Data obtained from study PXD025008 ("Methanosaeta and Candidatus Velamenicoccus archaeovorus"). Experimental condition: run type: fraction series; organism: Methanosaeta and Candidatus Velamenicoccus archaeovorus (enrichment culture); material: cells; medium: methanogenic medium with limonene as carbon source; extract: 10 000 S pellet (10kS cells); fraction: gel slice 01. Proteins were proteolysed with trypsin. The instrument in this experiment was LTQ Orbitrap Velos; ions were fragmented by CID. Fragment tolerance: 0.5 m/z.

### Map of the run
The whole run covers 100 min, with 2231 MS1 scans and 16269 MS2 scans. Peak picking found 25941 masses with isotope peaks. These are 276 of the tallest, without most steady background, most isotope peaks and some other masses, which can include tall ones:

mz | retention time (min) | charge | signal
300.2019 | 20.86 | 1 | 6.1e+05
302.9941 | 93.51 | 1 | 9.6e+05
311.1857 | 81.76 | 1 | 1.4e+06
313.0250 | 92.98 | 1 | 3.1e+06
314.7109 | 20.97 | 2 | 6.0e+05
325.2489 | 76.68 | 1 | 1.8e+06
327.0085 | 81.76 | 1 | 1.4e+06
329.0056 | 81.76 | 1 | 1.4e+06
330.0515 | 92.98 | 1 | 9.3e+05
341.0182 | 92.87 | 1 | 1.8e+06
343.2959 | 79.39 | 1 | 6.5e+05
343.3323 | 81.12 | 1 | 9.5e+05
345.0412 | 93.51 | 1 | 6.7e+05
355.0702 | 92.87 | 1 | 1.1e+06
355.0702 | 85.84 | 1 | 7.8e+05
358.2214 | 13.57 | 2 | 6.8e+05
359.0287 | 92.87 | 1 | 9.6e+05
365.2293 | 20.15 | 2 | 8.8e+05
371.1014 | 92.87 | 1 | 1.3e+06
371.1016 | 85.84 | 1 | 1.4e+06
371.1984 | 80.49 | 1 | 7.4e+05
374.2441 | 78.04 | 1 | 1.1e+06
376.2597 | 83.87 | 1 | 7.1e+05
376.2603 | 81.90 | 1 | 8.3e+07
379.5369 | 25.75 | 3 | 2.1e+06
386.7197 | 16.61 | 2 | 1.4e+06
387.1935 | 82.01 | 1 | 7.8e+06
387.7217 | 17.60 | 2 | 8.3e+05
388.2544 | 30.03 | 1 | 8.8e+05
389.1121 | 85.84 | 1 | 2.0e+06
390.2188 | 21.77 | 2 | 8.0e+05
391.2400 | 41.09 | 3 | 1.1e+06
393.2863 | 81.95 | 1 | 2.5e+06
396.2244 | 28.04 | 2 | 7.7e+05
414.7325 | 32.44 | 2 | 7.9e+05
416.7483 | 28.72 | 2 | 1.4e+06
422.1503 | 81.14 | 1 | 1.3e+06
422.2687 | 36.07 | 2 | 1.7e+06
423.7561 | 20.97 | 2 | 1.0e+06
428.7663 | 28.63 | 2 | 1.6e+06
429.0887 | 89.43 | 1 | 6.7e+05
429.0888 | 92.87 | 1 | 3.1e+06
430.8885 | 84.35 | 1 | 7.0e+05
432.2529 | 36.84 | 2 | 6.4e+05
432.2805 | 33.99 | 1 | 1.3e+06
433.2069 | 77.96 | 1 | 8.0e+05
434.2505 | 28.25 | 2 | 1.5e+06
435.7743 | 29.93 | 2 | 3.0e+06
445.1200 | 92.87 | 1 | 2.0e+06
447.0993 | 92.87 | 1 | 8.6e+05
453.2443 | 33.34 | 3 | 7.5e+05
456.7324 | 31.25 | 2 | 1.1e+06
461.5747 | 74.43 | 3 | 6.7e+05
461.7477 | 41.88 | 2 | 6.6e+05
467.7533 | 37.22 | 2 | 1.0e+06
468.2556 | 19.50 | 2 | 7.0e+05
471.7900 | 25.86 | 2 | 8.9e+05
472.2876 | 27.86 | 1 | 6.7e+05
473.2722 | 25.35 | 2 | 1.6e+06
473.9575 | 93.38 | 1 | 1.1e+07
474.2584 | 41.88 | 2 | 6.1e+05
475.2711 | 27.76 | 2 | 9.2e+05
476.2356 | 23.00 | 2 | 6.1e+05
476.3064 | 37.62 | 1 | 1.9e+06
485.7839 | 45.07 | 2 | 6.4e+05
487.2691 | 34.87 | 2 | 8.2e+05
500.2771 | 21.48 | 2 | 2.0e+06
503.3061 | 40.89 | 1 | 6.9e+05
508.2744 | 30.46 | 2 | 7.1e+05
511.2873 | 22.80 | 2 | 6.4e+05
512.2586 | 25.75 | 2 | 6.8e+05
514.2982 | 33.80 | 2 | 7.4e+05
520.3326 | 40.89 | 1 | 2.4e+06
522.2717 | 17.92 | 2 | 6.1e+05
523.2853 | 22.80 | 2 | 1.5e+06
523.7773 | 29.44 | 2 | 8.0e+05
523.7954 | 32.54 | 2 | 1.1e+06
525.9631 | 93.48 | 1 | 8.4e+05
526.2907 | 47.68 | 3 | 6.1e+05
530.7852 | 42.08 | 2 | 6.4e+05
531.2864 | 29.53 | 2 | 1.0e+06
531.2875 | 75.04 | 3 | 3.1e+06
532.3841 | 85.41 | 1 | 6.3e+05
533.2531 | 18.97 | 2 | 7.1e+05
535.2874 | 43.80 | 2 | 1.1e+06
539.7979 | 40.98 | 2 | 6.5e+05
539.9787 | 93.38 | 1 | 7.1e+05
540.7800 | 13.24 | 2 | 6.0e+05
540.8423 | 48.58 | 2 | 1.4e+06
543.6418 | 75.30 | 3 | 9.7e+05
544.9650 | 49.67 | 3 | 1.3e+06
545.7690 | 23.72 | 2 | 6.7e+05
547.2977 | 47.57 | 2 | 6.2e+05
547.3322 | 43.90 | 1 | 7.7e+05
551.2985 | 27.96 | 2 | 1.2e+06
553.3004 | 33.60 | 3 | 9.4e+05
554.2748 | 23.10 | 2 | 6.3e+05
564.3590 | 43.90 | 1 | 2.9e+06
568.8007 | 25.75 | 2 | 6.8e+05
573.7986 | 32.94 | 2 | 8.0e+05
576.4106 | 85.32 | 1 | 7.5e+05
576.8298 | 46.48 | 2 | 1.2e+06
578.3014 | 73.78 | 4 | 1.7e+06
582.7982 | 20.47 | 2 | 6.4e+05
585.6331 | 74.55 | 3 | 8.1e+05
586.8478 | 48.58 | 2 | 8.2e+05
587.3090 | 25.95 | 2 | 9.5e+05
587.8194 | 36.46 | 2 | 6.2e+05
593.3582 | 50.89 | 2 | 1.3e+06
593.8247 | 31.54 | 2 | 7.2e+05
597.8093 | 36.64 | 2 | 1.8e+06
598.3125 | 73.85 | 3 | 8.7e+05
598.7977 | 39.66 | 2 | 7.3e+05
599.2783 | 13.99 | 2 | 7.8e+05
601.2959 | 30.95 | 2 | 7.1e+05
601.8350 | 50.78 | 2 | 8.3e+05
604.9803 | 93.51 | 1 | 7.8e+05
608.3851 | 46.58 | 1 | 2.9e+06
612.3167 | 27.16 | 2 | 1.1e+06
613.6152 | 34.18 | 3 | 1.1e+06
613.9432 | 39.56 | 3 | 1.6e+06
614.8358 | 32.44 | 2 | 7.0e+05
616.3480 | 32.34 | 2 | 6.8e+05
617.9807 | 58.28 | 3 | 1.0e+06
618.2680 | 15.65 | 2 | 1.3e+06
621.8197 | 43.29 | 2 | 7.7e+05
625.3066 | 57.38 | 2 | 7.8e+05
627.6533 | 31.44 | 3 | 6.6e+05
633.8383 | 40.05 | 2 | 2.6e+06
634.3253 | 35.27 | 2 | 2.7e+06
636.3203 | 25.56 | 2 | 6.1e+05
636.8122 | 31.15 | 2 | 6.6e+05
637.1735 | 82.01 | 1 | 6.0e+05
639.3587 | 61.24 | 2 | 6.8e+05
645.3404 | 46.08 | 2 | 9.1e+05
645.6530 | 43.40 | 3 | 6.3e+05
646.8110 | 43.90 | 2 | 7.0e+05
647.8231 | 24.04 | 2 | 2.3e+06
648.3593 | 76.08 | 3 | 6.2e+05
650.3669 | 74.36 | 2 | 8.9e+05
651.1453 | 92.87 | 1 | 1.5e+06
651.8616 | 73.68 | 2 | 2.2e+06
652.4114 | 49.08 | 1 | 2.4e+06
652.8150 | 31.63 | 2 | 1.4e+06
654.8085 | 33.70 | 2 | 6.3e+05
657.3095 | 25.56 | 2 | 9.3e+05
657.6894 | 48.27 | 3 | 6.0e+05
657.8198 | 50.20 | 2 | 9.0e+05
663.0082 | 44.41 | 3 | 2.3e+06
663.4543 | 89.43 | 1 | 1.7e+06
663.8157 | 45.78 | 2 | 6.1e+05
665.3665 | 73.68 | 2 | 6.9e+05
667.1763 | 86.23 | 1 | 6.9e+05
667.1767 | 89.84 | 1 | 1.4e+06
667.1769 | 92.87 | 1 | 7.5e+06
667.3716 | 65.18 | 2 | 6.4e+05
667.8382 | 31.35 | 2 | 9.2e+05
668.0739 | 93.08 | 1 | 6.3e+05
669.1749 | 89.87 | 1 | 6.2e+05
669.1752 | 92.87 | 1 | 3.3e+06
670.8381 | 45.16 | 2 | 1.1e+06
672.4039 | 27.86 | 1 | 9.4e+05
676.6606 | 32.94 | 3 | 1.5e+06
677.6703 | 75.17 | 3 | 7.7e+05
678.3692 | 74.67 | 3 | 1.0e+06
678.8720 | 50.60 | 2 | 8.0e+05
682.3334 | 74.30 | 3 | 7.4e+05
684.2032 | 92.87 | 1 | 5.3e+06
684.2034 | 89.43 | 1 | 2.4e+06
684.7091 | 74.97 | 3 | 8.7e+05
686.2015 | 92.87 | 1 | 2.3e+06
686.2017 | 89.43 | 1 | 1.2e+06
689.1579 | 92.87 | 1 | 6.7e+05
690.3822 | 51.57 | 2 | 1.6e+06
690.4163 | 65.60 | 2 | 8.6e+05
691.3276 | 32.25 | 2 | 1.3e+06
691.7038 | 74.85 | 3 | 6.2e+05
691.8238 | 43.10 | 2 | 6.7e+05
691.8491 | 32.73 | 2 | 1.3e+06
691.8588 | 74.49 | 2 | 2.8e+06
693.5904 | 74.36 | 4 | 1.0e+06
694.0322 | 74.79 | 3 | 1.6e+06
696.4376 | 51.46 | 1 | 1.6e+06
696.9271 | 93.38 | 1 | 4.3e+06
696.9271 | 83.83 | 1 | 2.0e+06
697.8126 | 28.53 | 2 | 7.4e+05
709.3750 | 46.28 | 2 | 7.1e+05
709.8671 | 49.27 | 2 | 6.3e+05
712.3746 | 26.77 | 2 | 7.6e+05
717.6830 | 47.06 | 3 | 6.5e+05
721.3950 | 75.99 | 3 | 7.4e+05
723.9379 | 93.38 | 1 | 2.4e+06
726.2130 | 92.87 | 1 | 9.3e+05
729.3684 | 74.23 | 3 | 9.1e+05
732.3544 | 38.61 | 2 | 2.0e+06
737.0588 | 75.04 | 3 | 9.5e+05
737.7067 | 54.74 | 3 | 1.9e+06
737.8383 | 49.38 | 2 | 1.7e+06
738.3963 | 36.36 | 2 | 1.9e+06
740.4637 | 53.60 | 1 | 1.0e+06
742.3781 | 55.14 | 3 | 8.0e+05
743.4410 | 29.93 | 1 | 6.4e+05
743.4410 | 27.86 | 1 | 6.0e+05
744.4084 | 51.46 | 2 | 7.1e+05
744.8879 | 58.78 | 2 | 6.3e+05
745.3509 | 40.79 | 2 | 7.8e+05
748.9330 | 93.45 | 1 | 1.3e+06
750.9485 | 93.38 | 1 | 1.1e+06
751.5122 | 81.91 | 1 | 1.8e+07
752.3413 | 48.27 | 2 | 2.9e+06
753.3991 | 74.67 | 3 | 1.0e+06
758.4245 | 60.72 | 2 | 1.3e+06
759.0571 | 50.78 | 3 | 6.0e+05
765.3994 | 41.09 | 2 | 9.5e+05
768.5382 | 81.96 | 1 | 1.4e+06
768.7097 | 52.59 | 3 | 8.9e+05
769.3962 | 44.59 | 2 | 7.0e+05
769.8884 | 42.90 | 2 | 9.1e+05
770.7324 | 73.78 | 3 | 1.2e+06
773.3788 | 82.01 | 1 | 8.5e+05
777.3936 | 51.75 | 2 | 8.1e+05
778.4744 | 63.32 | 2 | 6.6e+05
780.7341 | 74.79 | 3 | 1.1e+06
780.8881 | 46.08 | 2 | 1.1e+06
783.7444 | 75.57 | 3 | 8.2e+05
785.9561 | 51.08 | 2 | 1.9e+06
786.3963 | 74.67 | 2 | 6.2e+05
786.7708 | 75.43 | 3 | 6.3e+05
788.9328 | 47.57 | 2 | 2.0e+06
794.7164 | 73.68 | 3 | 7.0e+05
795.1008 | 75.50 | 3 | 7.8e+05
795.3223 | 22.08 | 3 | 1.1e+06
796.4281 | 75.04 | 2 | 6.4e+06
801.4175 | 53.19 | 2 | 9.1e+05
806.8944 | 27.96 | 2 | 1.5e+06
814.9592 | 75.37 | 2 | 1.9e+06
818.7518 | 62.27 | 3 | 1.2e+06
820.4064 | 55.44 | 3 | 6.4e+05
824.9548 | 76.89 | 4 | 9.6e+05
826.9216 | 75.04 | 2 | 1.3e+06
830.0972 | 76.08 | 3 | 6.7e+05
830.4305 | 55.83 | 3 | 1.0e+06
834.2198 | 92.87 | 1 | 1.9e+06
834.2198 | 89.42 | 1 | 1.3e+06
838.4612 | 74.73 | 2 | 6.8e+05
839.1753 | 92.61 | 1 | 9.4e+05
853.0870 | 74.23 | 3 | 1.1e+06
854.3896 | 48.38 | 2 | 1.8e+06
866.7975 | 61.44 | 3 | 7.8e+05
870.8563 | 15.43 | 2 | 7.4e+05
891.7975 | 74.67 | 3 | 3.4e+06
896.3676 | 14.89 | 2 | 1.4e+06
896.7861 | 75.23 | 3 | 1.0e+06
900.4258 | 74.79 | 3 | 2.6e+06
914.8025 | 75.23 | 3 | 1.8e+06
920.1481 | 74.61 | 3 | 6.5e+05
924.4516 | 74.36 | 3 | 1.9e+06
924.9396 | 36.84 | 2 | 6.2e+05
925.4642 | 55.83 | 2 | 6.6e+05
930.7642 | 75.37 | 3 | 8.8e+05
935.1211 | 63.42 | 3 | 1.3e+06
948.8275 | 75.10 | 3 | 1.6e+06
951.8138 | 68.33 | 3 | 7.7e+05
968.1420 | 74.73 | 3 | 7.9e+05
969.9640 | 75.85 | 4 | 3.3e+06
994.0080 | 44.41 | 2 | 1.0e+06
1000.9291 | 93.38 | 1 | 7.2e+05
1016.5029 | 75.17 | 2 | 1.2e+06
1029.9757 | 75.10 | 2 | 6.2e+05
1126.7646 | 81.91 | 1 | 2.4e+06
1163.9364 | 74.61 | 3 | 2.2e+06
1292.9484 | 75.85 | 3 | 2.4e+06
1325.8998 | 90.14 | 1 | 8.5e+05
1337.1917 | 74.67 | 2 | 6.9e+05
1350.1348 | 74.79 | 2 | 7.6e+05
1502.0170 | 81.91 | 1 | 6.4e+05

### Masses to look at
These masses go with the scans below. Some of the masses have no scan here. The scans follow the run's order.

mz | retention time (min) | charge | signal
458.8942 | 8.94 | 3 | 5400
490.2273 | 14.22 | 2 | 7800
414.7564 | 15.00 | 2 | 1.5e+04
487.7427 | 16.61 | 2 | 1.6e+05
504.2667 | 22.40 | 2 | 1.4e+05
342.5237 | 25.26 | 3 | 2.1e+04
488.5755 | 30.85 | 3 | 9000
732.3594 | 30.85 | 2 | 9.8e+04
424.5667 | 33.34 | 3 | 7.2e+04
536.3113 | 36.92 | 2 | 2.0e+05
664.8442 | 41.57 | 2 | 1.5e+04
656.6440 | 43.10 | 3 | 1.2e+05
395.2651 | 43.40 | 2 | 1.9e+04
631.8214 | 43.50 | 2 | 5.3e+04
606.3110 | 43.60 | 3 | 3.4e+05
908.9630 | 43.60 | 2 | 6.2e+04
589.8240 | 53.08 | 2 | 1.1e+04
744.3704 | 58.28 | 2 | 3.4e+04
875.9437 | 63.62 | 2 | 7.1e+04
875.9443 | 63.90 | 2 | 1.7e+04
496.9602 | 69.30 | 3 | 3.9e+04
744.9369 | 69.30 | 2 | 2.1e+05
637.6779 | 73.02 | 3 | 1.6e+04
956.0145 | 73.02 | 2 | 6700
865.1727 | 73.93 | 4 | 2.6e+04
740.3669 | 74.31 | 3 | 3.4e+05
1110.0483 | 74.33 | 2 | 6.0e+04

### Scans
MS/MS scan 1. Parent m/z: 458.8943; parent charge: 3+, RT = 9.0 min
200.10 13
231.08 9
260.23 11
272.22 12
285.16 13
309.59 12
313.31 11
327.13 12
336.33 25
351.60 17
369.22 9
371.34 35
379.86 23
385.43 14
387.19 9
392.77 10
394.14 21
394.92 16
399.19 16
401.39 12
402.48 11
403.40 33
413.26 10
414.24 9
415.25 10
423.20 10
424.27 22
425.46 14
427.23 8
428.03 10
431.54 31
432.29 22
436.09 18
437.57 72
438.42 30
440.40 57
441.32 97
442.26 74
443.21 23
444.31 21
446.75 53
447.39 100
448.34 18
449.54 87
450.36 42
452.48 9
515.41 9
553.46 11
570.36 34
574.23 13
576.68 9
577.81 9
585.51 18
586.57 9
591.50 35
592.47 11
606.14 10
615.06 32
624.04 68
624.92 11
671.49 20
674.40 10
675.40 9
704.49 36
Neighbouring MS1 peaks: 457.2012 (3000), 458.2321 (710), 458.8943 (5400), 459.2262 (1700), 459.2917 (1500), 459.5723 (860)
Peak annotations:
m/z 371.34: y3 +SHK
m/z 570.36: y5 +QA
m/z 671.49: y6 +T
m/z 336.33: y6^2+
m/z 392.77: y7^2+ +L
m/z 624.04: y11^2+
m/z 591.50: b5
m/z 704.49: b6 +L
m/z 403.40: b7^2+ +T
m/z 615.06: b11^2+
m/z 592.47: b5 iso1
Match: KGM[Oxidation]EELTQASHK, strong, 90%

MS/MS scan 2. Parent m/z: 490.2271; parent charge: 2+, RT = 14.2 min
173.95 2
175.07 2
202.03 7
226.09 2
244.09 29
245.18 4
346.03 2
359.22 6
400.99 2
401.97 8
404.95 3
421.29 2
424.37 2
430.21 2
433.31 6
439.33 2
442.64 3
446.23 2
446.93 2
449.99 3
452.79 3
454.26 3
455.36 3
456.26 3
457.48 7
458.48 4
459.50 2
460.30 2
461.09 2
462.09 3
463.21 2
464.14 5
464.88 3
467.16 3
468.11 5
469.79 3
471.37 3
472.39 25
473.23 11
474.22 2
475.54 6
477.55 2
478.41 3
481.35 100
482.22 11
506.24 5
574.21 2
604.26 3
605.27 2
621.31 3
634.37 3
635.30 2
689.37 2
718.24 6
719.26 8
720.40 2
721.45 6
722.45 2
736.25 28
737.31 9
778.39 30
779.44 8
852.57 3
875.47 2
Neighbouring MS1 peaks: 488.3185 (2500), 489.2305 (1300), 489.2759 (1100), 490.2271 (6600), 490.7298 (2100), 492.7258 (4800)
Peak annotations:
m/z 244.09: y2 +PK
m/z 359.22: y3 +D
m/z 506.24: y4 +F
m/z 634.37: y5 +Q
m/z 778.39: y7 +GS
m/z 202.03: b2 +NS
m/z 474.22: b5 +GSQ
m/z 621.31: b6 +F
m/z 736.25: b7 +D
m/z 604.26: b6-NH3
m/z 718.24: b7-H2O
m/z 719.26: b7-NH3
m/z 481.35: precursor-H2O^2+
m/z 720.40: b7-NH3 iso1
m/z 737.31: b7 iso1
m/z 779.44: y7 iso1
Match: NSGSQFDPK, very strong, 99%

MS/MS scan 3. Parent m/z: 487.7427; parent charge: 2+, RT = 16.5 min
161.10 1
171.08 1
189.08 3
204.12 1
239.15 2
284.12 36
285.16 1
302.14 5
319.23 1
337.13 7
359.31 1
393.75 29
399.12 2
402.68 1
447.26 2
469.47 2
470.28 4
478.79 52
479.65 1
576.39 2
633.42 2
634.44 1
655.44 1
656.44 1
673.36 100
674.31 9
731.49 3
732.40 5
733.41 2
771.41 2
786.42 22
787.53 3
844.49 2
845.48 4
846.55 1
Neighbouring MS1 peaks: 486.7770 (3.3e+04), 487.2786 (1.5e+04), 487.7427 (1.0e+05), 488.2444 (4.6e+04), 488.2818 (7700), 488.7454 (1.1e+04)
Peak annotations:
m/z 204.12: y2 +GK
m/z 319.23: y3 +D
m/z 447.26: y5 +GA
m/z 673.36: y7 +PE
m/z 337.13: y7^2+
m/z 786.42: y8 +L
m/z 393.75: y8^2+
m/z 189.08: b2 +ST
m/z 771.41: b8
m/z 284.12: b3-H2O
m/z 478.79: precursor-H2O^2+
m/z 674.31: y7 iso1
m/z 787.53: y8 iso1
Match: STLPEGADGK, very strong, 99%

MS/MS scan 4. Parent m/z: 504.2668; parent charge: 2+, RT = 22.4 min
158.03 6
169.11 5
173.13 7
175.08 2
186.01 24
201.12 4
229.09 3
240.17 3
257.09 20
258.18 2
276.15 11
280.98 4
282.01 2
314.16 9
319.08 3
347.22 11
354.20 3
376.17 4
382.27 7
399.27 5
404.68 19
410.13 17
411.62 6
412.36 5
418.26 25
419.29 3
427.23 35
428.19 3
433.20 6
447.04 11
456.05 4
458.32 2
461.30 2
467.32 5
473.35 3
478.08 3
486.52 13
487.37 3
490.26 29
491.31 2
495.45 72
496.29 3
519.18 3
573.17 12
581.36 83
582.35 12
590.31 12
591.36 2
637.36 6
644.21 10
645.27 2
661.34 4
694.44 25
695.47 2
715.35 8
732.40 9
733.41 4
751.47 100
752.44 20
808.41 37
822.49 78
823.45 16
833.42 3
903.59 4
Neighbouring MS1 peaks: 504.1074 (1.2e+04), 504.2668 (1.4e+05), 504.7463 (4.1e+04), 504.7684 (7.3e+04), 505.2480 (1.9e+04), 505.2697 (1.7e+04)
Peak annotations:
m/z 175.08: y1 +R
m/z 276.15: y2 +T
m/z 347.22: y3 +A
m/z 418.26: y4 +A
m/z 581.36: y5 +Y
m/z 694.44: y6 +L
m/z 751.47: y7 +G
m/z 822.49: y8 +A
m/z 186.01: b2 +NA
m/z 257.09: b3 +A
m/z 314.16: b4 +G
m/z 427.23: b5 +L
m/z 590.31: b6 +Y
m/z 661.34: b7 +A
m/z 732.40: b8 +A
m/z 833.42: b9 +T
m/z 169.11: b2-NH3
m/z 240.17: b3-NH3
m/z 410.13: b5-NH3
m/z 715.35: b8-NH3
m/z 229.09: a3
m/z 399.27: a5
m/z 495.45: precursor-H2O^2+
m/z 419.29: y4 iso1
m/z 428.19: b5 iso1
m/z 582.35: y5 iso1
m/z 591.36: b6 iso1
m/z 695.47: y6 iso1
m/z 752.44: y7 iso1
m/z 823.45: y8 iso1
Match: NAAGLYAATR, very strong, 99%

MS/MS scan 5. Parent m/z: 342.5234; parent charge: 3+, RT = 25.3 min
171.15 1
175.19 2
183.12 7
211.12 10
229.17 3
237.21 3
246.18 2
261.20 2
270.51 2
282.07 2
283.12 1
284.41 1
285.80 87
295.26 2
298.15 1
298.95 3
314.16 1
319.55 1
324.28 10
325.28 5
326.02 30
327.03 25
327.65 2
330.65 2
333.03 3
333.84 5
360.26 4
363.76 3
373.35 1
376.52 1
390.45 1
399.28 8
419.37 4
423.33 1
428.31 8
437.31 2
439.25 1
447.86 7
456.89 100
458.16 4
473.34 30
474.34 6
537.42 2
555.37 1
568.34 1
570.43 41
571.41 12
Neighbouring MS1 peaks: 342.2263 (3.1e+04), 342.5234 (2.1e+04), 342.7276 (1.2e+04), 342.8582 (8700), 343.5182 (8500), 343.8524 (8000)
Peak annotations:
m/z 458.16: y4
m/z 295.26: y5^2+ +M
m/z 363.76: y6^2+ +H
m/z 428.31: y7^2+ +E
m/z 285.80: y7^3+
m/z 456.89: y8^2+ +G
m/z 437.31: b4
m/z 229.17: y2-NH3
Match: IGEHMIVAR, very strong, 99%

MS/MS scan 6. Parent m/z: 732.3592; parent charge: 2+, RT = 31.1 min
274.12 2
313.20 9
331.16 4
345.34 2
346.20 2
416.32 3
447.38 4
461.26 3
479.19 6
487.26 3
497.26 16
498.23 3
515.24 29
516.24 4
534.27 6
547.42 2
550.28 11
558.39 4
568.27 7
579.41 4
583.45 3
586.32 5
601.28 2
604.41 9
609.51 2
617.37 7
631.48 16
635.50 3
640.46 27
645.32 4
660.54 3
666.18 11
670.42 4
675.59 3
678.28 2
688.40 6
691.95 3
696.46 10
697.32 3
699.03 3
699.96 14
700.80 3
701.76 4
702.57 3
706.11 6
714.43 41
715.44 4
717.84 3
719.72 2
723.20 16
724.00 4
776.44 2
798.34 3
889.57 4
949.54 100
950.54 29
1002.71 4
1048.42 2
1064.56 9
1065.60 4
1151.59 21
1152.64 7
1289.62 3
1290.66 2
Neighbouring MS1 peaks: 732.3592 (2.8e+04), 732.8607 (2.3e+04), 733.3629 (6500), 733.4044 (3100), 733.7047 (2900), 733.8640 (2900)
Peak annotations:
m/z 274.12: y2 +VR
m/z 345.34: y3 +A
m/z 416.32: y4 +A
m/z 579.41: y5 +Y
m/z 949.54: y9
m/z 1064.56: y10 +D
m/z 1151.59: y11 +S
m/z 640.46: y12^2+ +Q
m/z 313.20: b3 +ALQ
m/z 515.24: b5 +SD
m/z 798.34: b8 +PDA
m/z 1048.42: b10 +SY
m/z 1289.62: b13 +AAV
m/z 631.48: y12-H2O^2+
m/z 497.26: b5-H2O
m/z 487.26: a5
m/z 723.20: precursor-H2O^2+
m/z 516.24: b5 iso1
m/z 950.54: y9 iso1
m/z 1065.60: y10 iso1
m/z 1152.64: y11 iso1
m/z 1290.66: b13 iso1
Match: ALQSDPDASYAAVR, very strong, 99%

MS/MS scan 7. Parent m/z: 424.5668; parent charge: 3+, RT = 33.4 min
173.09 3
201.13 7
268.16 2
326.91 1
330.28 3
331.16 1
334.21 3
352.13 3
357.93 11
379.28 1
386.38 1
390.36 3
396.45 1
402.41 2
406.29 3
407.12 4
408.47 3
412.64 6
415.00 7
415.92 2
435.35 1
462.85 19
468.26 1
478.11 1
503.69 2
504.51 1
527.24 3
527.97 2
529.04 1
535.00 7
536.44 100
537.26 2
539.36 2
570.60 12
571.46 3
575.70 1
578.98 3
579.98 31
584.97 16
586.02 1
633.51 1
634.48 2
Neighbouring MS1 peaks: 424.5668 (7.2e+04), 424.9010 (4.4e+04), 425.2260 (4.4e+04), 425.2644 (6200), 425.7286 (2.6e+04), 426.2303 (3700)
Peak annotations:
m/z 536.44: y10^2+
m/z 357.93: y10^3+
m/z 579.98: y11^2+ +S
m/z 201.13: b2 +LS
m/z 330.28: b3-H2O
m/z 173.09: a2
Match: LSFSGQIAHGVR, very strong, 99%

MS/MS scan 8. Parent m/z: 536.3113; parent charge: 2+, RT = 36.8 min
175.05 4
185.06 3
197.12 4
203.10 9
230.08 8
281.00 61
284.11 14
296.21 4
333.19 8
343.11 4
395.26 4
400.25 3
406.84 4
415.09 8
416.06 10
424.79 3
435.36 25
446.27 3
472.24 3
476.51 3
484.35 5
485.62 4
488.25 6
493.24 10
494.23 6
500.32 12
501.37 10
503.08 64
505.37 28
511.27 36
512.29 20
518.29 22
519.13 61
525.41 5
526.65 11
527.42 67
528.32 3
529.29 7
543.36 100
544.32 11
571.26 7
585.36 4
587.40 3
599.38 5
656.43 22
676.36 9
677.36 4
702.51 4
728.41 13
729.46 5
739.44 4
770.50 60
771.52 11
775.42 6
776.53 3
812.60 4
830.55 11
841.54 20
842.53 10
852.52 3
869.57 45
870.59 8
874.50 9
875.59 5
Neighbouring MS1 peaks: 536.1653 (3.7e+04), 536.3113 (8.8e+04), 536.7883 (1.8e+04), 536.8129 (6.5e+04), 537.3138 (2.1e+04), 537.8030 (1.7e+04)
Peak annotations:
m/z 333.19: y3 +GTR
m/z 446.27: y4 +I
m/z 543.36: y5 +P
m/z 656.43: y6 +L
m/z 770.50: y7 +N
m/z 869.57: y8 +V
m/z 435.36: y8^2+
m/z 203.10: b2 +TT
m/z 529.29: b5 +VNL
m/z 739.44: b7 +PI
m/z 525.41: y5-H2O
m/z 852.52: y8-NH3
m/z 185.06: b2-H2O
m/z 284.11: b3-H2O
m/z 511.27: b5-H2O
m/z 527.42: precursor-H2O^2+
m/z 544.32: y5 iso1
m/z 771.52: y7 iso1
m/z 870.59: y8 iso1
Match: TTVNLPIGTR, very strong, 99%

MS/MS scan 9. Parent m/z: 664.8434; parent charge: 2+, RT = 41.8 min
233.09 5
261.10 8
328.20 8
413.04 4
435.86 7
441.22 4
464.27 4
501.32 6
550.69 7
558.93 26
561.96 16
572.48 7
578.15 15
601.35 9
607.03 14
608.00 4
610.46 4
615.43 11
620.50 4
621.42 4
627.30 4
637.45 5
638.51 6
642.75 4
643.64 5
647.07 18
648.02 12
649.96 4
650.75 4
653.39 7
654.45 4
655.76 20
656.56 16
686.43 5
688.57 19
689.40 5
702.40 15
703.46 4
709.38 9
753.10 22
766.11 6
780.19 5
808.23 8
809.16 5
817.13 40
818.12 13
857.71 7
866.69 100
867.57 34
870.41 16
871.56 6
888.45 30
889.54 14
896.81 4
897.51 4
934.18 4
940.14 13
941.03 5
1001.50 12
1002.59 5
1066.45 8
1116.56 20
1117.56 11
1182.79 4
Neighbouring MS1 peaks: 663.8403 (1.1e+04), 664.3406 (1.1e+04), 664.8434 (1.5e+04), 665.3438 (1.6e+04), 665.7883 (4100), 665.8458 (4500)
Peak annotations:
m/z 464.27: y4
m/z 601.35: y5 +H
m/z 702.40: y6 +T
m/z 888.45: y7 +W
m/z 1001.50: y8 +I
m/z 501.32: y8^2+
m/z 1116.56: y9 +D
m/z 558.93: y9^2+
m/z 615.43: y10^2+ +I
m/z 328.20: b3 +VID
m/z 441.22: b4 +I
m/z 627.30: b5 +W
m/z 870.41: y7-H2O
m/z 655.76: precursor-H2O^2+
m/z 703.46: y6 iso1
m/z 871.56: y7-H2O iso1
m/z 889.54: y7 iso1
m/z 1002.59: y8 iso1
m/z 1117.56: y9 iso1
Match: VIDIWTHTTDK, strong, 95%

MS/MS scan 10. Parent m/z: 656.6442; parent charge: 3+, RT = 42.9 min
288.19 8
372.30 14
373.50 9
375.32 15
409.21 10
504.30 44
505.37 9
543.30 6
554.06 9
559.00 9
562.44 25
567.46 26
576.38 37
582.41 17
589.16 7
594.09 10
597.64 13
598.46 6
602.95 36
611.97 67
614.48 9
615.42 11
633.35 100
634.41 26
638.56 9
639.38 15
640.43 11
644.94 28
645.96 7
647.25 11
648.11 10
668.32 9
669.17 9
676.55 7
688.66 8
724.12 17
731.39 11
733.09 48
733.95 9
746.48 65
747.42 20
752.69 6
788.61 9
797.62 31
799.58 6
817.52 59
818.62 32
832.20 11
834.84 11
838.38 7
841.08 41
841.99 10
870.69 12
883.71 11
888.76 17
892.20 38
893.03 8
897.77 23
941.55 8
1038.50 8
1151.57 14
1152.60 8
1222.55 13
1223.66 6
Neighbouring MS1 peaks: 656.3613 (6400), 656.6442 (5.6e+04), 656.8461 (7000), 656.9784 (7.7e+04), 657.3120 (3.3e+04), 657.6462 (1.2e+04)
Peak annotations:
m/z 288.19: y2 +IR
m/z 375.32: y3 +S
m/z 504.30: y4 +E
m/z 633.35: y5 +E
m/z 746.48: y6 +L
m/z 817.52: y7 +A
m/z 688.66: y12^2+
m/z 834.84: y14^2+ +YE
m/z 892.20: y15^2+ +D
m/z 1038.50: b9
m/z 1151.57: b10 +I
m/z 576.38: b10^2+
m/z 1222.55: b11 +A
m/z 611.97: b11^2+
m/z 668.32: b12^2+ +L
m/z 733.09: b13^2+ +E
m/z 797.62: b14^2+ +E
m/z 841.08: b15^2+ +S
m/z 897.77: b16^2+ +I
m/z 615.42: y5-H2O
m/z 799.58: y7-H2O
m/z 602.95: b11-H2O^2+
m/z 724.12: b13-H2O^2+
m/z 788.61: b14-H2O^2+
m/z 505.37: y4 iso1
m/z 634.41: y5 iso1
m/z 747.42: y6 iso1
m/z 818.62: y7 iso1
m/z 1152.60: b10 iso1
m/z 1223.66: b11 iso1
Match: GQDYEDKDSIALEESIR, very strong, 99%

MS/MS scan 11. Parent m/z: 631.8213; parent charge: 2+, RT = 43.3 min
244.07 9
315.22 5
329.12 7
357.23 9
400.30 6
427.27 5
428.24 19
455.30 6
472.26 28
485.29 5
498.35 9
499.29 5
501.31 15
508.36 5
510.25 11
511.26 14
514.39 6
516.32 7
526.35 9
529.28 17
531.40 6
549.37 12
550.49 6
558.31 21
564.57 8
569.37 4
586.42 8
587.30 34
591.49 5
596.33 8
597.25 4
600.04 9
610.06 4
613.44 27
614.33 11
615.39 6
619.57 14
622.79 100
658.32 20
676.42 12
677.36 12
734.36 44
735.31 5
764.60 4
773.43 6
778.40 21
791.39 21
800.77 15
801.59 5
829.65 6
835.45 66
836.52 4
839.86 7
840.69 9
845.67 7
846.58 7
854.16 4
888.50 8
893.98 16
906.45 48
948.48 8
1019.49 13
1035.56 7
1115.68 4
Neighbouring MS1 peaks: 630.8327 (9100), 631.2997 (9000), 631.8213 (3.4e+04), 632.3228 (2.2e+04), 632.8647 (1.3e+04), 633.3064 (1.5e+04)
Peak annotations:
m/z 472.26: y4
m/z 587.30: y5 +D
m/z 734.36: y6 +F
m/z 835.45: y7 +T
m/z 906.45: y8 +A
m/z 1019.49: y9 +I
m/z 510.25: y9^2+
m/z 244.07: b3 +SGV
m/z 357.23: b4 +I
m/z 428.24: b5 +A
m/z 529.28: b6 +T
m/z 676.42: b7 +F
m/z 791.39: b8 +D
m/z 888.50: b9 +P
m/z 1115.68: b11 +AR
m/z 558.31: b11^2+
m/z 455.30: y4-NH3
m/z 569.37: y5-H2O
m/z 511.26: b6-H2O
m/z 658.32: b7-H2O
m/z 773.43: b8-H2O
m/z 400.30: a5
m/z 501.31: a6 or y9-H2O^2+
m/z 622.79: precursor-H2O^2+
m/z 735.31: y6 iso1
m/z 836.52: y7 iso1
Match: SGVIATFDPARE, very strong, 99%

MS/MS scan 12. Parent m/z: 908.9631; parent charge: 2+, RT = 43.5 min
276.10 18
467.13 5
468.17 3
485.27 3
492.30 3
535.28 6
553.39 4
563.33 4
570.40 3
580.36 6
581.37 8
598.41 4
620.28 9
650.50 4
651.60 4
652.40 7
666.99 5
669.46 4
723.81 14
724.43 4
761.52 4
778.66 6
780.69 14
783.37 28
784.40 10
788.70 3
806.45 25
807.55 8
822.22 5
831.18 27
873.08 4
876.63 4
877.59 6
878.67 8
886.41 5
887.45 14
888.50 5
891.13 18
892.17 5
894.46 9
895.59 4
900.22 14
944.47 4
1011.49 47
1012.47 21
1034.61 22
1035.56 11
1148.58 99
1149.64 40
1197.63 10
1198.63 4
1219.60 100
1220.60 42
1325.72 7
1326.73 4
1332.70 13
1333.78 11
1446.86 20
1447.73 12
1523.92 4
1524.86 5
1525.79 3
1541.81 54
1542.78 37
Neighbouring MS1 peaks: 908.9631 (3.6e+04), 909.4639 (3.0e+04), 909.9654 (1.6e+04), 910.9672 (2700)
Peak annotations:
m/z 276.10: y2 +TR
m/z 492.30: y4 +TD
m/z 620.28: y5 +Q
m/z 783.37: y6 +Y
m/z 1011.49: y8 +VE
m/z 1148.58: y9 +H
m/z 1219.60: y10 +A
m/z 1332.70: y11 +I
m/z 666.99: y11^2+
m/z 1446.86: y12 +N
m/z 723.81: y12^2+
m/z 780.69: y13^2+ +I
m/z 831.18: y14^2+ +T
m/z 485.27: b5
m/z 598.41: b6 +I
m/z 669.46: b7 +A
m/z 806.45: b8 +H
m/z 1034.61: b10 +VE
m/z 1197.63: b11 +Y
m/z 1325.72: b12 +Q
m/z 1541.81: b14 +TD
m/z 894.46: y7-H2O
m/z 580.36: b6-H2O
m/z 581.37: b6-NH3
m/z 652.40: b7-NH3
m/z 887.45: b9-H2O
m/z 1523.92: b14-H2O
m/z 1524.86: b14-NH3
m/z 570.40: a6
m/z 877.59: a9
m/z 900.22: precursor-H2O^2+
m/z 784.40: y6 iso1
m/z 807.55: b8 iso1
m/z 895.59: y7-H2O iso1
m/z 1012.47: y8 iso1
m/z 1035.56: b10 iso1
m/z 1149.64: y9 iso1
m/z 1198.63: b11 iso1
m/z 1220.60: y10 iso1
m/z 1326.73: b12 iso1
m/z 1333.78: y11 iso1
m/z 1447.73: y12 iso1
m/z 1525.79: b14-NH3 iso1
m/z 1542.78: b14 iso1
Match: GVTINIAHVEYQTDTR, very strong, 99%

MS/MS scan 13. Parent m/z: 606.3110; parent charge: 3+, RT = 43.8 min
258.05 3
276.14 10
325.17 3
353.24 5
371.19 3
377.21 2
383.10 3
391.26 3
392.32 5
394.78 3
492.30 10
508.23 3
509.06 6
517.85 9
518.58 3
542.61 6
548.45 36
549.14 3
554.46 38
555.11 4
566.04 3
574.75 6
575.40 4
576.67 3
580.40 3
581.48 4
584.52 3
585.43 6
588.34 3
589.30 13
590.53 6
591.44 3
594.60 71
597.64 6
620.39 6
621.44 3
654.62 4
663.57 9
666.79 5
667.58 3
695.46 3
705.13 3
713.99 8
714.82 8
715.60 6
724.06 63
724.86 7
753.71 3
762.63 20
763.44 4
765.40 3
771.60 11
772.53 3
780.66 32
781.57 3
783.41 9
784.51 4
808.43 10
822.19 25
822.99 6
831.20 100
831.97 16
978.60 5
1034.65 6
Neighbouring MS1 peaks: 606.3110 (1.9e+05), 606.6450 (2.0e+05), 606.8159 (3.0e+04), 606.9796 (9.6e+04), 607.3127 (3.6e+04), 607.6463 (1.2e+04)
The same neutral mass as scan 12, at another charge and at about the same time. The peaks in common include scan 12's b10, y2, y4, y5, y6, y12^2+, y13^2+ and y14^2+.
Peak annotations:
m/z 276.14: y2 +TR
m/z 391.26: y3 +D
m/z 492.30: y4 +T
m/z 620.39: y5 +Q
m/z 783.41: y6 +Y
m/z 724.06: y12^2+
m/z 780.66: y13^2+ +I
m/z 831.20: y14^2+ +T
m/z 554.46: y14^3+
m/z 371.19: b4
m/z 1034.65: b10
m/z 517.85: b10^2+
m/z 663.57: b12^2+ +YQ
m/z 713.99: b13^2+ +T
m/z 765.40: y6-H2O
m/z 353.24: b4-H2O
m/z 580.40: b6-H2O
m/z 762.63: b14-H2O^2+
m/z 771.60: b14^2+ or y13-H2O^2+
m/z 822.19: b15^2+ or y14-H2O^2+
m/z 621.44: y5 iso1
m/z 784.51: y6 iso1
Match: GVTINIAHVEYQTDTR, very strong, 99%

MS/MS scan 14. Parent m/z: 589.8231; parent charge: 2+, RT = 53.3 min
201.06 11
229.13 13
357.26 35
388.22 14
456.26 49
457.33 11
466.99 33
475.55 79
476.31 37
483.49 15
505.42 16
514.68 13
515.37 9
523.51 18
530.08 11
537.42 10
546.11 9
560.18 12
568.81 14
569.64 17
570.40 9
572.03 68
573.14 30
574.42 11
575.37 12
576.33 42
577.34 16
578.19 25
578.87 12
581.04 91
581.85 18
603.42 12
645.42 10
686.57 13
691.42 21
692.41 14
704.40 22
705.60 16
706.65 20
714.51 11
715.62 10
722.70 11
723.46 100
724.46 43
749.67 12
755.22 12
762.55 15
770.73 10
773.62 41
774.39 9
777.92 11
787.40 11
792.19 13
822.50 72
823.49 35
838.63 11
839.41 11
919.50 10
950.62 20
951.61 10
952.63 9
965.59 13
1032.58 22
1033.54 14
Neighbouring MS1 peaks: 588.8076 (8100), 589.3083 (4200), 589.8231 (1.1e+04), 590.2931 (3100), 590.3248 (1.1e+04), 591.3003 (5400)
Peak annotations:
m/z 388.22: y3 +QLK
m/z 576.33: y5 +TS
m/z 723.46: y6 +F
m/z 822.50: y7 +V
m/z 950.62: y8 +Q
m/z 229.13: b2 +DL
m/z 357.26: b3 +Q
m/z 456.26: b4 +V
m/z 603.42: b5 +F
m/z 704.40: b6 +T
m/z 919.50: b8 +SQ
m/z 1032.58: b9 +L
m/z 575.37: a5
m/z 581.04: precursor-H2O^2+
m/z 577.34: y5 iso1
m/z 724.46: y6 iso1
m/z 823.49: y7 iso1
m/z 951.61: y8 iso1
m/z 1033.54: b9 iso1
Match: DLQVFTSQLK, very strong, 99%

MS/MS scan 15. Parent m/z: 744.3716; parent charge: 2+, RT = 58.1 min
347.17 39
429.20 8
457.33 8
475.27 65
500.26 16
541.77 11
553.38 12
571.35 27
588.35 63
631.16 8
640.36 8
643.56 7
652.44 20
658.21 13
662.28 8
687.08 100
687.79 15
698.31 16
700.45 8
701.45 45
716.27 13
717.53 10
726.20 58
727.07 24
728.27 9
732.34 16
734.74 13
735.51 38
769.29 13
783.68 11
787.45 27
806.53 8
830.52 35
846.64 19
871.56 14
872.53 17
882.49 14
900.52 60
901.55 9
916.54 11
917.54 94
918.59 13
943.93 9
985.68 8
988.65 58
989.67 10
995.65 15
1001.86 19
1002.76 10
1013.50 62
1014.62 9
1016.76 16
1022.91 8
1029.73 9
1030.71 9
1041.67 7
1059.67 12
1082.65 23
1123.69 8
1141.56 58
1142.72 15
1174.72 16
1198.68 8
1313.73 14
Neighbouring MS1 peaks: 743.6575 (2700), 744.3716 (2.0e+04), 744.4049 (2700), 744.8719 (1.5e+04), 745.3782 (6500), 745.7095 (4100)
Peak annotations:
m/z 347.17: y3 +GDR
m/z 475.27: y4 +Q
m/z 588.35: y5 +L
m/z 701.45: y6 +I
m/z 830.52: y7 +E
m/z 917.54: y8 +S
m/z 988.65: y9 +A
m/z 1059.67: y10 +A
m/z 1174.72: y11 +D
m/z 652.44: y12^2+ +E
m/z 429.20: b4
m/z 500.26: b5 +A
m/z 571.35: b6 +A
m/z 658.21: b7 +S
m/z 787.45: b8 +E
m/z 900.52: b9 +I
m/z 1013.50: b10 +L
m/z 1141.56: b11 +Q
m/z 1198.68: b12 +G
m/z 1313.73: b13 +D
m/z 1041.67: y10-H2O
m/z 643.56: y12-H2O^2+
m/z 553.38: b6-H2O
m/z 640.36: b7-H2O
m/z 769.29: b8-H2O
m/z 882.49: b9-H2O
m/z 995.65: b10-H2O
m/z 1123.69: b11-H2O
m/z 872.53: a9
m/z 985.68: a10
m/z 735.51: precursor-H2O^2+
m/z 901.55: b9 iso1
m/z 918.59: y8 iso1
m/z 989.67: y9 iso1
m/z 1014.62: b10 iso1
m/z 1142.72: b11 iso1
Match: ALEDAASEILQGDR, very strong, 99%

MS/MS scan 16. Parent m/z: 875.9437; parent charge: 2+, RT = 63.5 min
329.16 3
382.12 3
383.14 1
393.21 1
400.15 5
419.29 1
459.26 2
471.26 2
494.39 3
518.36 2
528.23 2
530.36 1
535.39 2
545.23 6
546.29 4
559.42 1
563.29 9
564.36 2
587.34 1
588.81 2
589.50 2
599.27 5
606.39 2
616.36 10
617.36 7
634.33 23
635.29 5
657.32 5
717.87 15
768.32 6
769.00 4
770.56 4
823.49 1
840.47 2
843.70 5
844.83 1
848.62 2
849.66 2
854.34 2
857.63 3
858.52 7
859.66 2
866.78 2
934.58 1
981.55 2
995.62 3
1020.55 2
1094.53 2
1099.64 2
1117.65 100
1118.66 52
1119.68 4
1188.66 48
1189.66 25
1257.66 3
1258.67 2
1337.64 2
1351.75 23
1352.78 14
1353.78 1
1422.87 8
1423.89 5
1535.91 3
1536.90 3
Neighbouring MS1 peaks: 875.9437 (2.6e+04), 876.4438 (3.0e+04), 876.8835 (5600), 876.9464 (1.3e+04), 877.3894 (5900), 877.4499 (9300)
Peak annotations:
m/z 494.39: y4
m/z 657.32: y5 +Y
m/z 770.56: y6 +L
m/z 1117.65: y9 +PSY
m/z 1188.66: y10 +A
m/z 1351.75: y11 +Y
m/z 1422.87: y12 +A
m/z 1535.91: y13 +L
m/z 329.16: b3 +SQL
m/z 400.15: b4 +A
m/z 563.29: b5 +Y
m/z 634.33: b6 +A
m/z 981.55: b9 +PSY
m/z 1094.53: b10 +L
m/z 1257.66: b11 +Y
m/z 1099.64: y9-H2O
m/z 382.12: b4-H2O
m/z 545.23: b5-H2O
m/z 616.36: b6-H2O
m/z 606.39: a6
m/z 564.36: b5 iso1
m/z 635.29: b6 iso1
m/z 1118.66: y9 iso1
m/z 1189.66: y10 iso1
m/z 1258.67: b11 iso1
m/z 1352.78: y11 iso1
m/z 1423.89: y12 iso1
m/z 1536.90: y13 iso1
Match: SQLAYAPSYLYTFAR, very strong, 99%

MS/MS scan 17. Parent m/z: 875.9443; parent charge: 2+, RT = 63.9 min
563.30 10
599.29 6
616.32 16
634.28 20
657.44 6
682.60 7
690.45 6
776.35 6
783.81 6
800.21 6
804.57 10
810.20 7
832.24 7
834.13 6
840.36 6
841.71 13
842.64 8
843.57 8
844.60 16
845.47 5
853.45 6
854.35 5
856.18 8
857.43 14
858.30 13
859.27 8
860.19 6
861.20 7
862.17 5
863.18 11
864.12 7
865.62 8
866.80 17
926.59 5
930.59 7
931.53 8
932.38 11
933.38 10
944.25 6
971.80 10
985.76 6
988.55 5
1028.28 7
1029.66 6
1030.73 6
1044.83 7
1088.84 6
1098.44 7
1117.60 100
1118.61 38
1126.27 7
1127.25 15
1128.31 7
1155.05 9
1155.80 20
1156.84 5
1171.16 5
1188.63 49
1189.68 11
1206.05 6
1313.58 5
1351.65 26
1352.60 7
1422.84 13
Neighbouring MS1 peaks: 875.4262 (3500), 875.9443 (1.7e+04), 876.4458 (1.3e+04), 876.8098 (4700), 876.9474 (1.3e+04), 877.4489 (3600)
The same precursor as scan 16 and at about the same time. Recurring here: that scan's b5, b6, y5, y9, y10, y11 and y12.
Peak annotations:
m/z 657.44: y5
m/z 1117.60: y9
m/z 1188.63: y10 +A
m/z 1351.65: y11 +Y
m/z 1422.84: y12 +A
m/z 563.30: b5
m/z 634.28: b6 +A
m/z 616.32: b6-H2O
m/z 866.80: precursor-H2O^2+
m/z 1118.61: y9 iso1
m/z 1189.68: y10 iso1
m/z 1352.60: y11 iso1
Match: SQLAYAPSYLYTFAR, very strong, 99%

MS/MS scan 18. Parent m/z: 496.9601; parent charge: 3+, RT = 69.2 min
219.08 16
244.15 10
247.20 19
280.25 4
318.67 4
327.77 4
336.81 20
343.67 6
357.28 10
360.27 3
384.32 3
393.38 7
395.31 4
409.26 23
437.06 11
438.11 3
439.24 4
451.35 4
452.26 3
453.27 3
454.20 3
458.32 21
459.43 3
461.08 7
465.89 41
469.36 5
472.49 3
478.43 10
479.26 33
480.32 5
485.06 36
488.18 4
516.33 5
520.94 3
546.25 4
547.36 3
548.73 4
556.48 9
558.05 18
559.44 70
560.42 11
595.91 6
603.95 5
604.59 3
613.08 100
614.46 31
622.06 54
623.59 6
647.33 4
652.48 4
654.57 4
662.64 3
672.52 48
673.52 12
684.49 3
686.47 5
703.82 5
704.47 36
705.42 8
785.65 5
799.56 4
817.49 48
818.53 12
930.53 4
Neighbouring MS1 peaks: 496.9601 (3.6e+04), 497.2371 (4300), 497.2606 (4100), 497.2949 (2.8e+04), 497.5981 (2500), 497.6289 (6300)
Peak annotations:
m/z 244.15: y2 +PK
m/z 357.28: y3 +L
m/z 458.32: y4 +T
m/z 559.44: y5 +T
m/z 280.25: y5^2+
m/z 672.52: y6 +L
m/z 336.81: y6^2+
m/z 785.65: y7 +L
m/z 393.38: y7^2+
m/z 472.49: y9^2+ +TG
m/z 622.06: y12^2+ +LAD
m/z 247.20: b2 +FV
m/z 360.27: b3 +L
m/z 546.25: b5 +AD
m/z 647.33: b6 +T
m/z 704.47: b7 +G
m/z 817.49: b8 +L
m/z 409.26: b8^2+
m/z 930.53: b9 +L
m/z 465.89: b9^2+
m/z 516.33: b10^2+ +T
m/z 556.48: y11-H2O^2+
m/z 613.08: y12-H2O^2+
m/z 558.05: b11-H2O^2+
m/z 614.46: b12-H2O^2+
m/z 459.43: y4 iso1
m/z 560.42: y5 iso1
m/z 673.52: y6 iso1
m/z 705.42: b7 iso1
m/z 818.53: b8 iso1
Match: FVLADTGLLTTLPK, very strong, 99%

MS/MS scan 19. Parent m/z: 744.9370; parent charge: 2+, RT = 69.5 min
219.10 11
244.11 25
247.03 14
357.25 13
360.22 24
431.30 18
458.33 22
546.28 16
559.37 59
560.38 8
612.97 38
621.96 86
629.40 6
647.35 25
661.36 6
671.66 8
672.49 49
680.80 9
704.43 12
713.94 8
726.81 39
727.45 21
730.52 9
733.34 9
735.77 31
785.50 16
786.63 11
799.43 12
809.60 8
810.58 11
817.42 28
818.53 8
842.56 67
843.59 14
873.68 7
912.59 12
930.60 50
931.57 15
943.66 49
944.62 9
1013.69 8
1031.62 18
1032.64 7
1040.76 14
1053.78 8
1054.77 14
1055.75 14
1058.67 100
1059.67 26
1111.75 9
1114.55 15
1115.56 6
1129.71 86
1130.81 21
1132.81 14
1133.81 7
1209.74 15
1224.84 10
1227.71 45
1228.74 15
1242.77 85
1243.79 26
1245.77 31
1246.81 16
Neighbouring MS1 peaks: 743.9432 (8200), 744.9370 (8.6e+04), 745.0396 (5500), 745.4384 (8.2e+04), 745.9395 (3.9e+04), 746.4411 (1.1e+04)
The same neutral mass as scan 18, in a different charge state and at about the same time. Recurring here: scan 18's b9, y2, y3, y4, y5, y6, y7 and y12^2+.
Peak annotations:
m/z 244.11: y2 +PK
m/z 357.25: y3 +L
m/z 458.33: y4 +T
m/z 559.37: y5 +T
m/z 672.49: y6 +L
m/z 785.50: y7 +L
m/z 842.56: y8 +G
m/z 943.66: y9 +T
m/z 1058.67: y10 +D
m/z 1129.71: y11 +A
m/z 1242.77: y12 +L
m/z 621.96: y12^2+
m/z 671.66: y13^2+ +V
m/z 247.03: b2 +FV
m/z 360.22: b3 +L
m/z 431.30: b4 +A
m/z 546.28: b5 +D
m/z 647.35: b6 +T
m/z 704.43: b7 +G
m/z 817.42: b8 +L
m/z 930.60: b9 +L
m/z 1031.62: b10 +T
m/z 1132.81: b11 +T
m/z 1245.77: b12 +L
m/z 629.40: b6-H2O
m/z 799.43: b8-H2O
m/z 912.59: b9-H2O
m/z 1013.69: b10-H2O
m/z 1114.55: b11-H2O
m/z 1227.71: b12-H2O
m/z 219.10: a2
m/z 735.77: precursor-H2O^2+
m/z 560.38: y5 iso1
m/z 818.53: b8 iso1
m/z 843.59: y8 iso1
m/z 931.57: b9 iso1
m/z 944.62: y9 iso1
m/z 1032.64: b10 iso1
m/z 1059.67: y10 iso1
m/z 1115.56: b11-H2O iso1
m/z 1130.81: y11 iso1
m/z 1133.81: b11 iso1
m/z 1228.74: b12-H2O iso1
m/z 1243.79: y12 iso1
m/z 1246.81: b12 iso1
Match: FVLADTGLLTTLPK, very strong, 99%

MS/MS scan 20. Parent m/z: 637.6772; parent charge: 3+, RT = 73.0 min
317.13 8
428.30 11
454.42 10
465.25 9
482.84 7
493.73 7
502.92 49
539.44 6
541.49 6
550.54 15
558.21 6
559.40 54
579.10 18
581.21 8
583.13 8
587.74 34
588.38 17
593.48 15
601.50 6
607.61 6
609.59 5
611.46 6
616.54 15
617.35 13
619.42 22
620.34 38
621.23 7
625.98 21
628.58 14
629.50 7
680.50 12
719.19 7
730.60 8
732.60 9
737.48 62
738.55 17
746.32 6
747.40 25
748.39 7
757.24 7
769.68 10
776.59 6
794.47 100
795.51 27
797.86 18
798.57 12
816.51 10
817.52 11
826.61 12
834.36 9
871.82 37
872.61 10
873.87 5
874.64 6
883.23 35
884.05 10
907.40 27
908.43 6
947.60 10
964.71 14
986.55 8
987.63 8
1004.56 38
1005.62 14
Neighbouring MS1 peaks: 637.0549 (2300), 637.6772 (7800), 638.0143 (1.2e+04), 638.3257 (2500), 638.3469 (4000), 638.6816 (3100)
Peak annotations:
m/z 317.13: y3 +GLK
m/z 593.48: y5 +YL
m/z 680.50: y6 +S
m/z 737.48: y7 +G
m/z 794.47: y8 +G
m/z 454.42: y9^2+ +I
m/z 964.71: y10 +G
m/z 482.84: y10^2+
m/z 539.44: y11^2+ +L
m/z 583.13: y12^2+ +S
m/z 747.40: b6
m/z 834.36: b7 +S
m/z 1004.56: b9 +LG
m/z 502.92: b9^2+
m/z 559.40: b10^2+ +I
m/z 587.74: b11^2+ +G
m/z 616.54: b12^2+ +G
m/z 797.86: b15^2+ +SYL
m/z 826.61: b16^2+ +G
m/z 883.23: b17^2+ +L
m/z 816.51: b7-H2O
m/z 986.55: b9-H2O
m/z 550.54: b10-H2O^2+
m/z 579.10: b11-H2O^2+
m/z 732.60: b14-H2O^2+
m/z 817.52: b16-H2O^2+ or b7-NH3
m/z 947.60: b8 or y10-NH3
m/z 738.55: y7 iso1
m/z 748.39: b6 iso1
m/z 795.51: y8 iso1
m/z 1005.62: b9 iso1
Match: QYENVLSLGIGGSYLGLK, very strong, 99%

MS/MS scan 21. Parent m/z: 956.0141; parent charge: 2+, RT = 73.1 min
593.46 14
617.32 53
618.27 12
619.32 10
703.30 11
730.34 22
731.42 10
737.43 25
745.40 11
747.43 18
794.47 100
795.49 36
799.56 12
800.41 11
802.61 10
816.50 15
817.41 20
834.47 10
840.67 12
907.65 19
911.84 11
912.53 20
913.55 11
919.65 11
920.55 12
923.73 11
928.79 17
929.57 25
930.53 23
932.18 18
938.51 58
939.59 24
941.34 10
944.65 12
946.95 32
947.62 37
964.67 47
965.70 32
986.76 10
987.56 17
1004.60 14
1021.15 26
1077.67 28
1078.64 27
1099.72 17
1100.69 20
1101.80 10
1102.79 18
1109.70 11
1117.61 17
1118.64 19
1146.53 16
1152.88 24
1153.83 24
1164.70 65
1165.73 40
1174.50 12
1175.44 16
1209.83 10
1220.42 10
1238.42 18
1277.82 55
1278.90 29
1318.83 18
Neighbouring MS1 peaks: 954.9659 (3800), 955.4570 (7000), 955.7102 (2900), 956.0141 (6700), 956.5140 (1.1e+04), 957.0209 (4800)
The same neutral mass as scan 20, in a different charge state and at about the same time. The peaks in common include that scan's b6, b7, b9, y5, y7, y8 and y10.
Peak annotations:
m/z 593.46: y5
m/z 737.43: y7 +GS
m/z 794.47: y8 +G
m/z 907.65: y9 +I
m/z 964.67: y10 +G
m/z 1077.67: y11 +L
m/z 1164.70: y12 +S
m/z 1277.82: y13 +L
m/z 747.43: b6
m/z 834.47: b7 +S
m/z 1004.60: b9 +LG
m/z 1117.61: b10 +I
m/z 617.32: b5-NH3
m/z 730.34: b6-NH3
m/z 816.50: b7-H2O
m/z 817.41: b7-NH3
m/z 929.57: b8-H2O
m/z 946.95: precursor-H2O^2+
m/z 618.27: b5-NH3 iso1
m/z 731.42: b6-NH3 iso1
m/z 795.49: y8 iso1
m/z 965.70: y10 iso1
m/z 1165.73: y12 iso1
m/z 1278.90: y13 iso1
Match: QYENVLSLGIGGSYLGLK, strong, 90%

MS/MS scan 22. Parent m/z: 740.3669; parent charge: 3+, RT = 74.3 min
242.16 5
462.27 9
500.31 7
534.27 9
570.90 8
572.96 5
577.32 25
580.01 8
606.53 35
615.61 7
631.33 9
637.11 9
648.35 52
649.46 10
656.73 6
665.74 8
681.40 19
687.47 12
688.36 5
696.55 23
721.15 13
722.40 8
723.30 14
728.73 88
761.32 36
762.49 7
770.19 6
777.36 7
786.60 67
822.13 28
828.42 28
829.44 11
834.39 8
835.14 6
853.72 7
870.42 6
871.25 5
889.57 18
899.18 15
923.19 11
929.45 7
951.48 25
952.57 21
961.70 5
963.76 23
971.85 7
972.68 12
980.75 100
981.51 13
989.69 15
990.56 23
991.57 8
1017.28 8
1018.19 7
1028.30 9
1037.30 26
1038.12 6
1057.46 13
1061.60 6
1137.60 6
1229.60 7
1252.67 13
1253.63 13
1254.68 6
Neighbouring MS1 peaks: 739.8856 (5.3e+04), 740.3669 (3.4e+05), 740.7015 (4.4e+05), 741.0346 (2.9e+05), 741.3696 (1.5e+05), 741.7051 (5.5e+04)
Peak annotations:
m/z 462.27: y4
m/z 577.32: y5 +D
m/z 648.35: y6 +A
m/z 761.32: y7 +L
m/z 889.57: y8 +Q
m/z 990.56: y9 +T
m/z 1061.60: y10 +A
m/z 696.55: y13^2+ +TQT
m/z 770.19: y14^2+ +F
m/z 989.69: y17^2+ +YEF
m/z 242.16: b2 +LQ
m/z 534.27: b4 +YE
m/z 681.40: b5 +F
m/z 828.42: b6 +F
m/z 929.45: b7 +T
m/z 1057.46: b8 +Q
m/z 580.01: b9^2+ +T
m/z 1229.60: b10 +A
m/z 786.60: b13^2+ +TQL
m/z 822.13: b14^2+ +A
m/z 923.19: b16^2+ +DS
m/z 972.68: b17^2+ +V
m/z 1037.30: b18^2+ +E
m/z 631.33: y6-NH3
m/z 572.96: y11-H2O^2+
m/z 637.11: y12-H2O^2+
m/z 687.47: y13-H2O^2+
m/z 899.18: y16-H2O^2+
m/z 980.75: y17-H2O^2+
m/z 570.90: b9-H2O^2+
m/z 606.53: b10-H2O^2+
m/z 777.36: b13-H2O^2+
m/z 870.42: b15-H2O^2+
m/z 649.46: y6 iso1
m/z 762.49: y7 iso1
m/z 829.44: b6 iso1
m/z 991.57: y9 iso1
Match: LQYEFFTQTATQLADSVEK, very strong, 99%

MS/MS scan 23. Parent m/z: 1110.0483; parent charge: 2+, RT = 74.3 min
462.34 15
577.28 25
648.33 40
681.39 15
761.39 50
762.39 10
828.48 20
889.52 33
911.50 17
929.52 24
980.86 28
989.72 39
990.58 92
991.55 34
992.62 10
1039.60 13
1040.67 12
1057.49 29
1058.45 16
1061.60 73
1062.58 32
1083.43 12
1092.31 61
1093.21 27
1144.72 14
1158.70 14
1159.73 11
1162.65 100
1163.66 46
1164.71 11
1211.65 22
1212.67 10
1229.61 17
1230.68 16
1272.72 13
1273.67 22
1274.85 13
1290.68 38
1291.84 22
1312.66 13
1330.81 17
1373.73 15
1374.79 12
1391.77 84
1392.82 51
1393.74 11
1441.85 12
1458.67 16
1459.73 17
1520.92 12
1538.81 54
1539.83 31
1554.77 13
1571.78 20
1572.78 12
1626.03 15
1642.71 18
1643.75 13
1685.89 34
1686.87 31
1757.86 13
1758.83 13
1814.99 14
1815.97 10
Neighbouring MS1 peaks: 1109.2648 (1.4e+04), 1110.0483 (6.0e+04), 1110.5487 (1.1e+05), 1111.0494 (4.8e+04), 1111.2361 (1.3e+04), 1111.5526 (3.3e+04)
The same neutral mass as scan 22, in a different charge state and at about the same time. The peaks in common include scan 22's y4, y5, y6, y7, y8, y9, y10 and y17^2+.
Peak annotations:
m/z 462.34: y4
m/z 577.28: y5 +D
m/z 648.33: y6 +A
m/z 761.39: y7 +L
m/z 889.52: y8 +Q
m/z 990.58: y9 +T
m/z 1061.60: y10 +A
m/z 1162.65: y11 +T
m/z 1290.68: y12 +Q
m/z 1391.77: y13 +T
m/z 1538.81: y14 +F
m/z 1685.89: y15 +F
m/z 1814.99: y16 +E
m/z 989.72: y17^2+ +Y
m/z 681.39: b5
m/z 828.48: b6 +F
m/z 929.52: b7 +T
m/z 1057.49: b8 +Q
m/z 1158.70: b9 +T
m/z 1229.61: b10 +A
m/z 1330.81: b11 +T
m/z 1458.67: b12 +Q
m/z 1571.78: b13 +L
m/z 1642.71: b14 +A
m/z 1757.86: b15 +D
m/z 1144.72: y11-H2O
m/z 1272.72: y12-H2O
m/z 1273.67: y12-NH3
m/z 1373.73: y13-H2O
m/z 911.50: b7-H2O
m/z 1039.60: b8-H2O
m/z 1211.65: b10-H2O
m/z 1312.66: b11-H2O
m/z 1554.77: b13-NH3
m/z 762.39: y7 iso1
m/z 991.55: y9 iso1
m/z 1058.45: b8 iso1
m/z 1062.58: y10 iso1
m/z 1159.73: b9 iso1
m/z 1163.66: y11 iso1
m/z 1212.67: b10-H2O iso1
m/z 1230.68: b10 iso1
m/z 1274.85: y12-NH3 iso1
m/z 1291.84: y12 iso1
m/z 1374.79: y13-H2O iso1
m/z 1392.82: y13 iso1
m/z 1459.73: b12 iso1
m/z 1539.83: y14 iso1
m/z 1572.78: b13 iso1
m/z 1643.75: b14 iso1
m/z 1686.87: y15 iso1
m/z 1758.83: b15 iso1
m/z 1815.97: y16 iso1
Match: LQYEFFTQTATQLADSVEK, very strong, 99%

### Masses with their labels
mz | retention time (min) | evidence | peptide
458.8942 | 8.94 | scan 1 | KGM[Oxidation]EELTQASHK
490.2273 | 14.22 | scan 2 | NSGSQFDPK
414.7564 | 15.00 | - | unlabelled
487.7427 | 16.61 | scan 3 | STLPEGADGK
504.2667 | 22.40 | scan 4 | NAAGLYAATR
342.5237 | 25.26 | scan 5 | IGEHMIVAR
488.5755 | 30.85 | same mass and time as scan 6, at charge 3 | ALQSDPDASYAAVR
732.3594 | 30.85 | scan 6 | ALQSDPDASYAAVR
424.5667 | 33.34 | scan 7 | LSFSGQIAHGVR
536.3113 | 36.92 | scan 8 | TTVNLPIGTR
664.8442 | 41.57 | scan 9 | VIDIWTHTTDK
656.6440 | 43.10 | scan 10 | GQDYEDKDSIALEESIR
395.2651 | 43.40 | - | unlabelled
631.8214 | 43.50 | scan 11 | SGVIATFDPARE
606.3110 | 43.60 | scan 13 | GVTINIAHVEYQTDTR
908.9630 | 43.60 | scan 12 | GVTINIAHVEYQTDTR
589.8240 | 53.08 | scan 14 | DLQVFTSQLK
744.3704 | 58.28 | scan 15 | ALEDAASEILQGDR
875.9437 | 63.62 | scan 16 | SQLAYAPSYLYTFAR
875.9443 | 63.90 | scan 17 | SQLAYAPSYLYTFAR
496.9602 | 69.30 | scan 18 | FVLADTGLLTTLPK
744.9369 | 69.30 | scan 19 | FVLADTGLLTTLPK
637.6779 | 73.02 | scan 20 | QYENVLSLGIGGSYLGLK
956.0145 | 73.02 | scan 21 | QYENVLSLGIGGSYLGLK
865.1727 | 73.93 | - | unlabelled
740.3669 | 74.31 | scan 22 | LQYEFFTQTATQLADSVEK
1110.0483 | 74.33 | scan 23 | LQYEFFTQTATQLADSVEK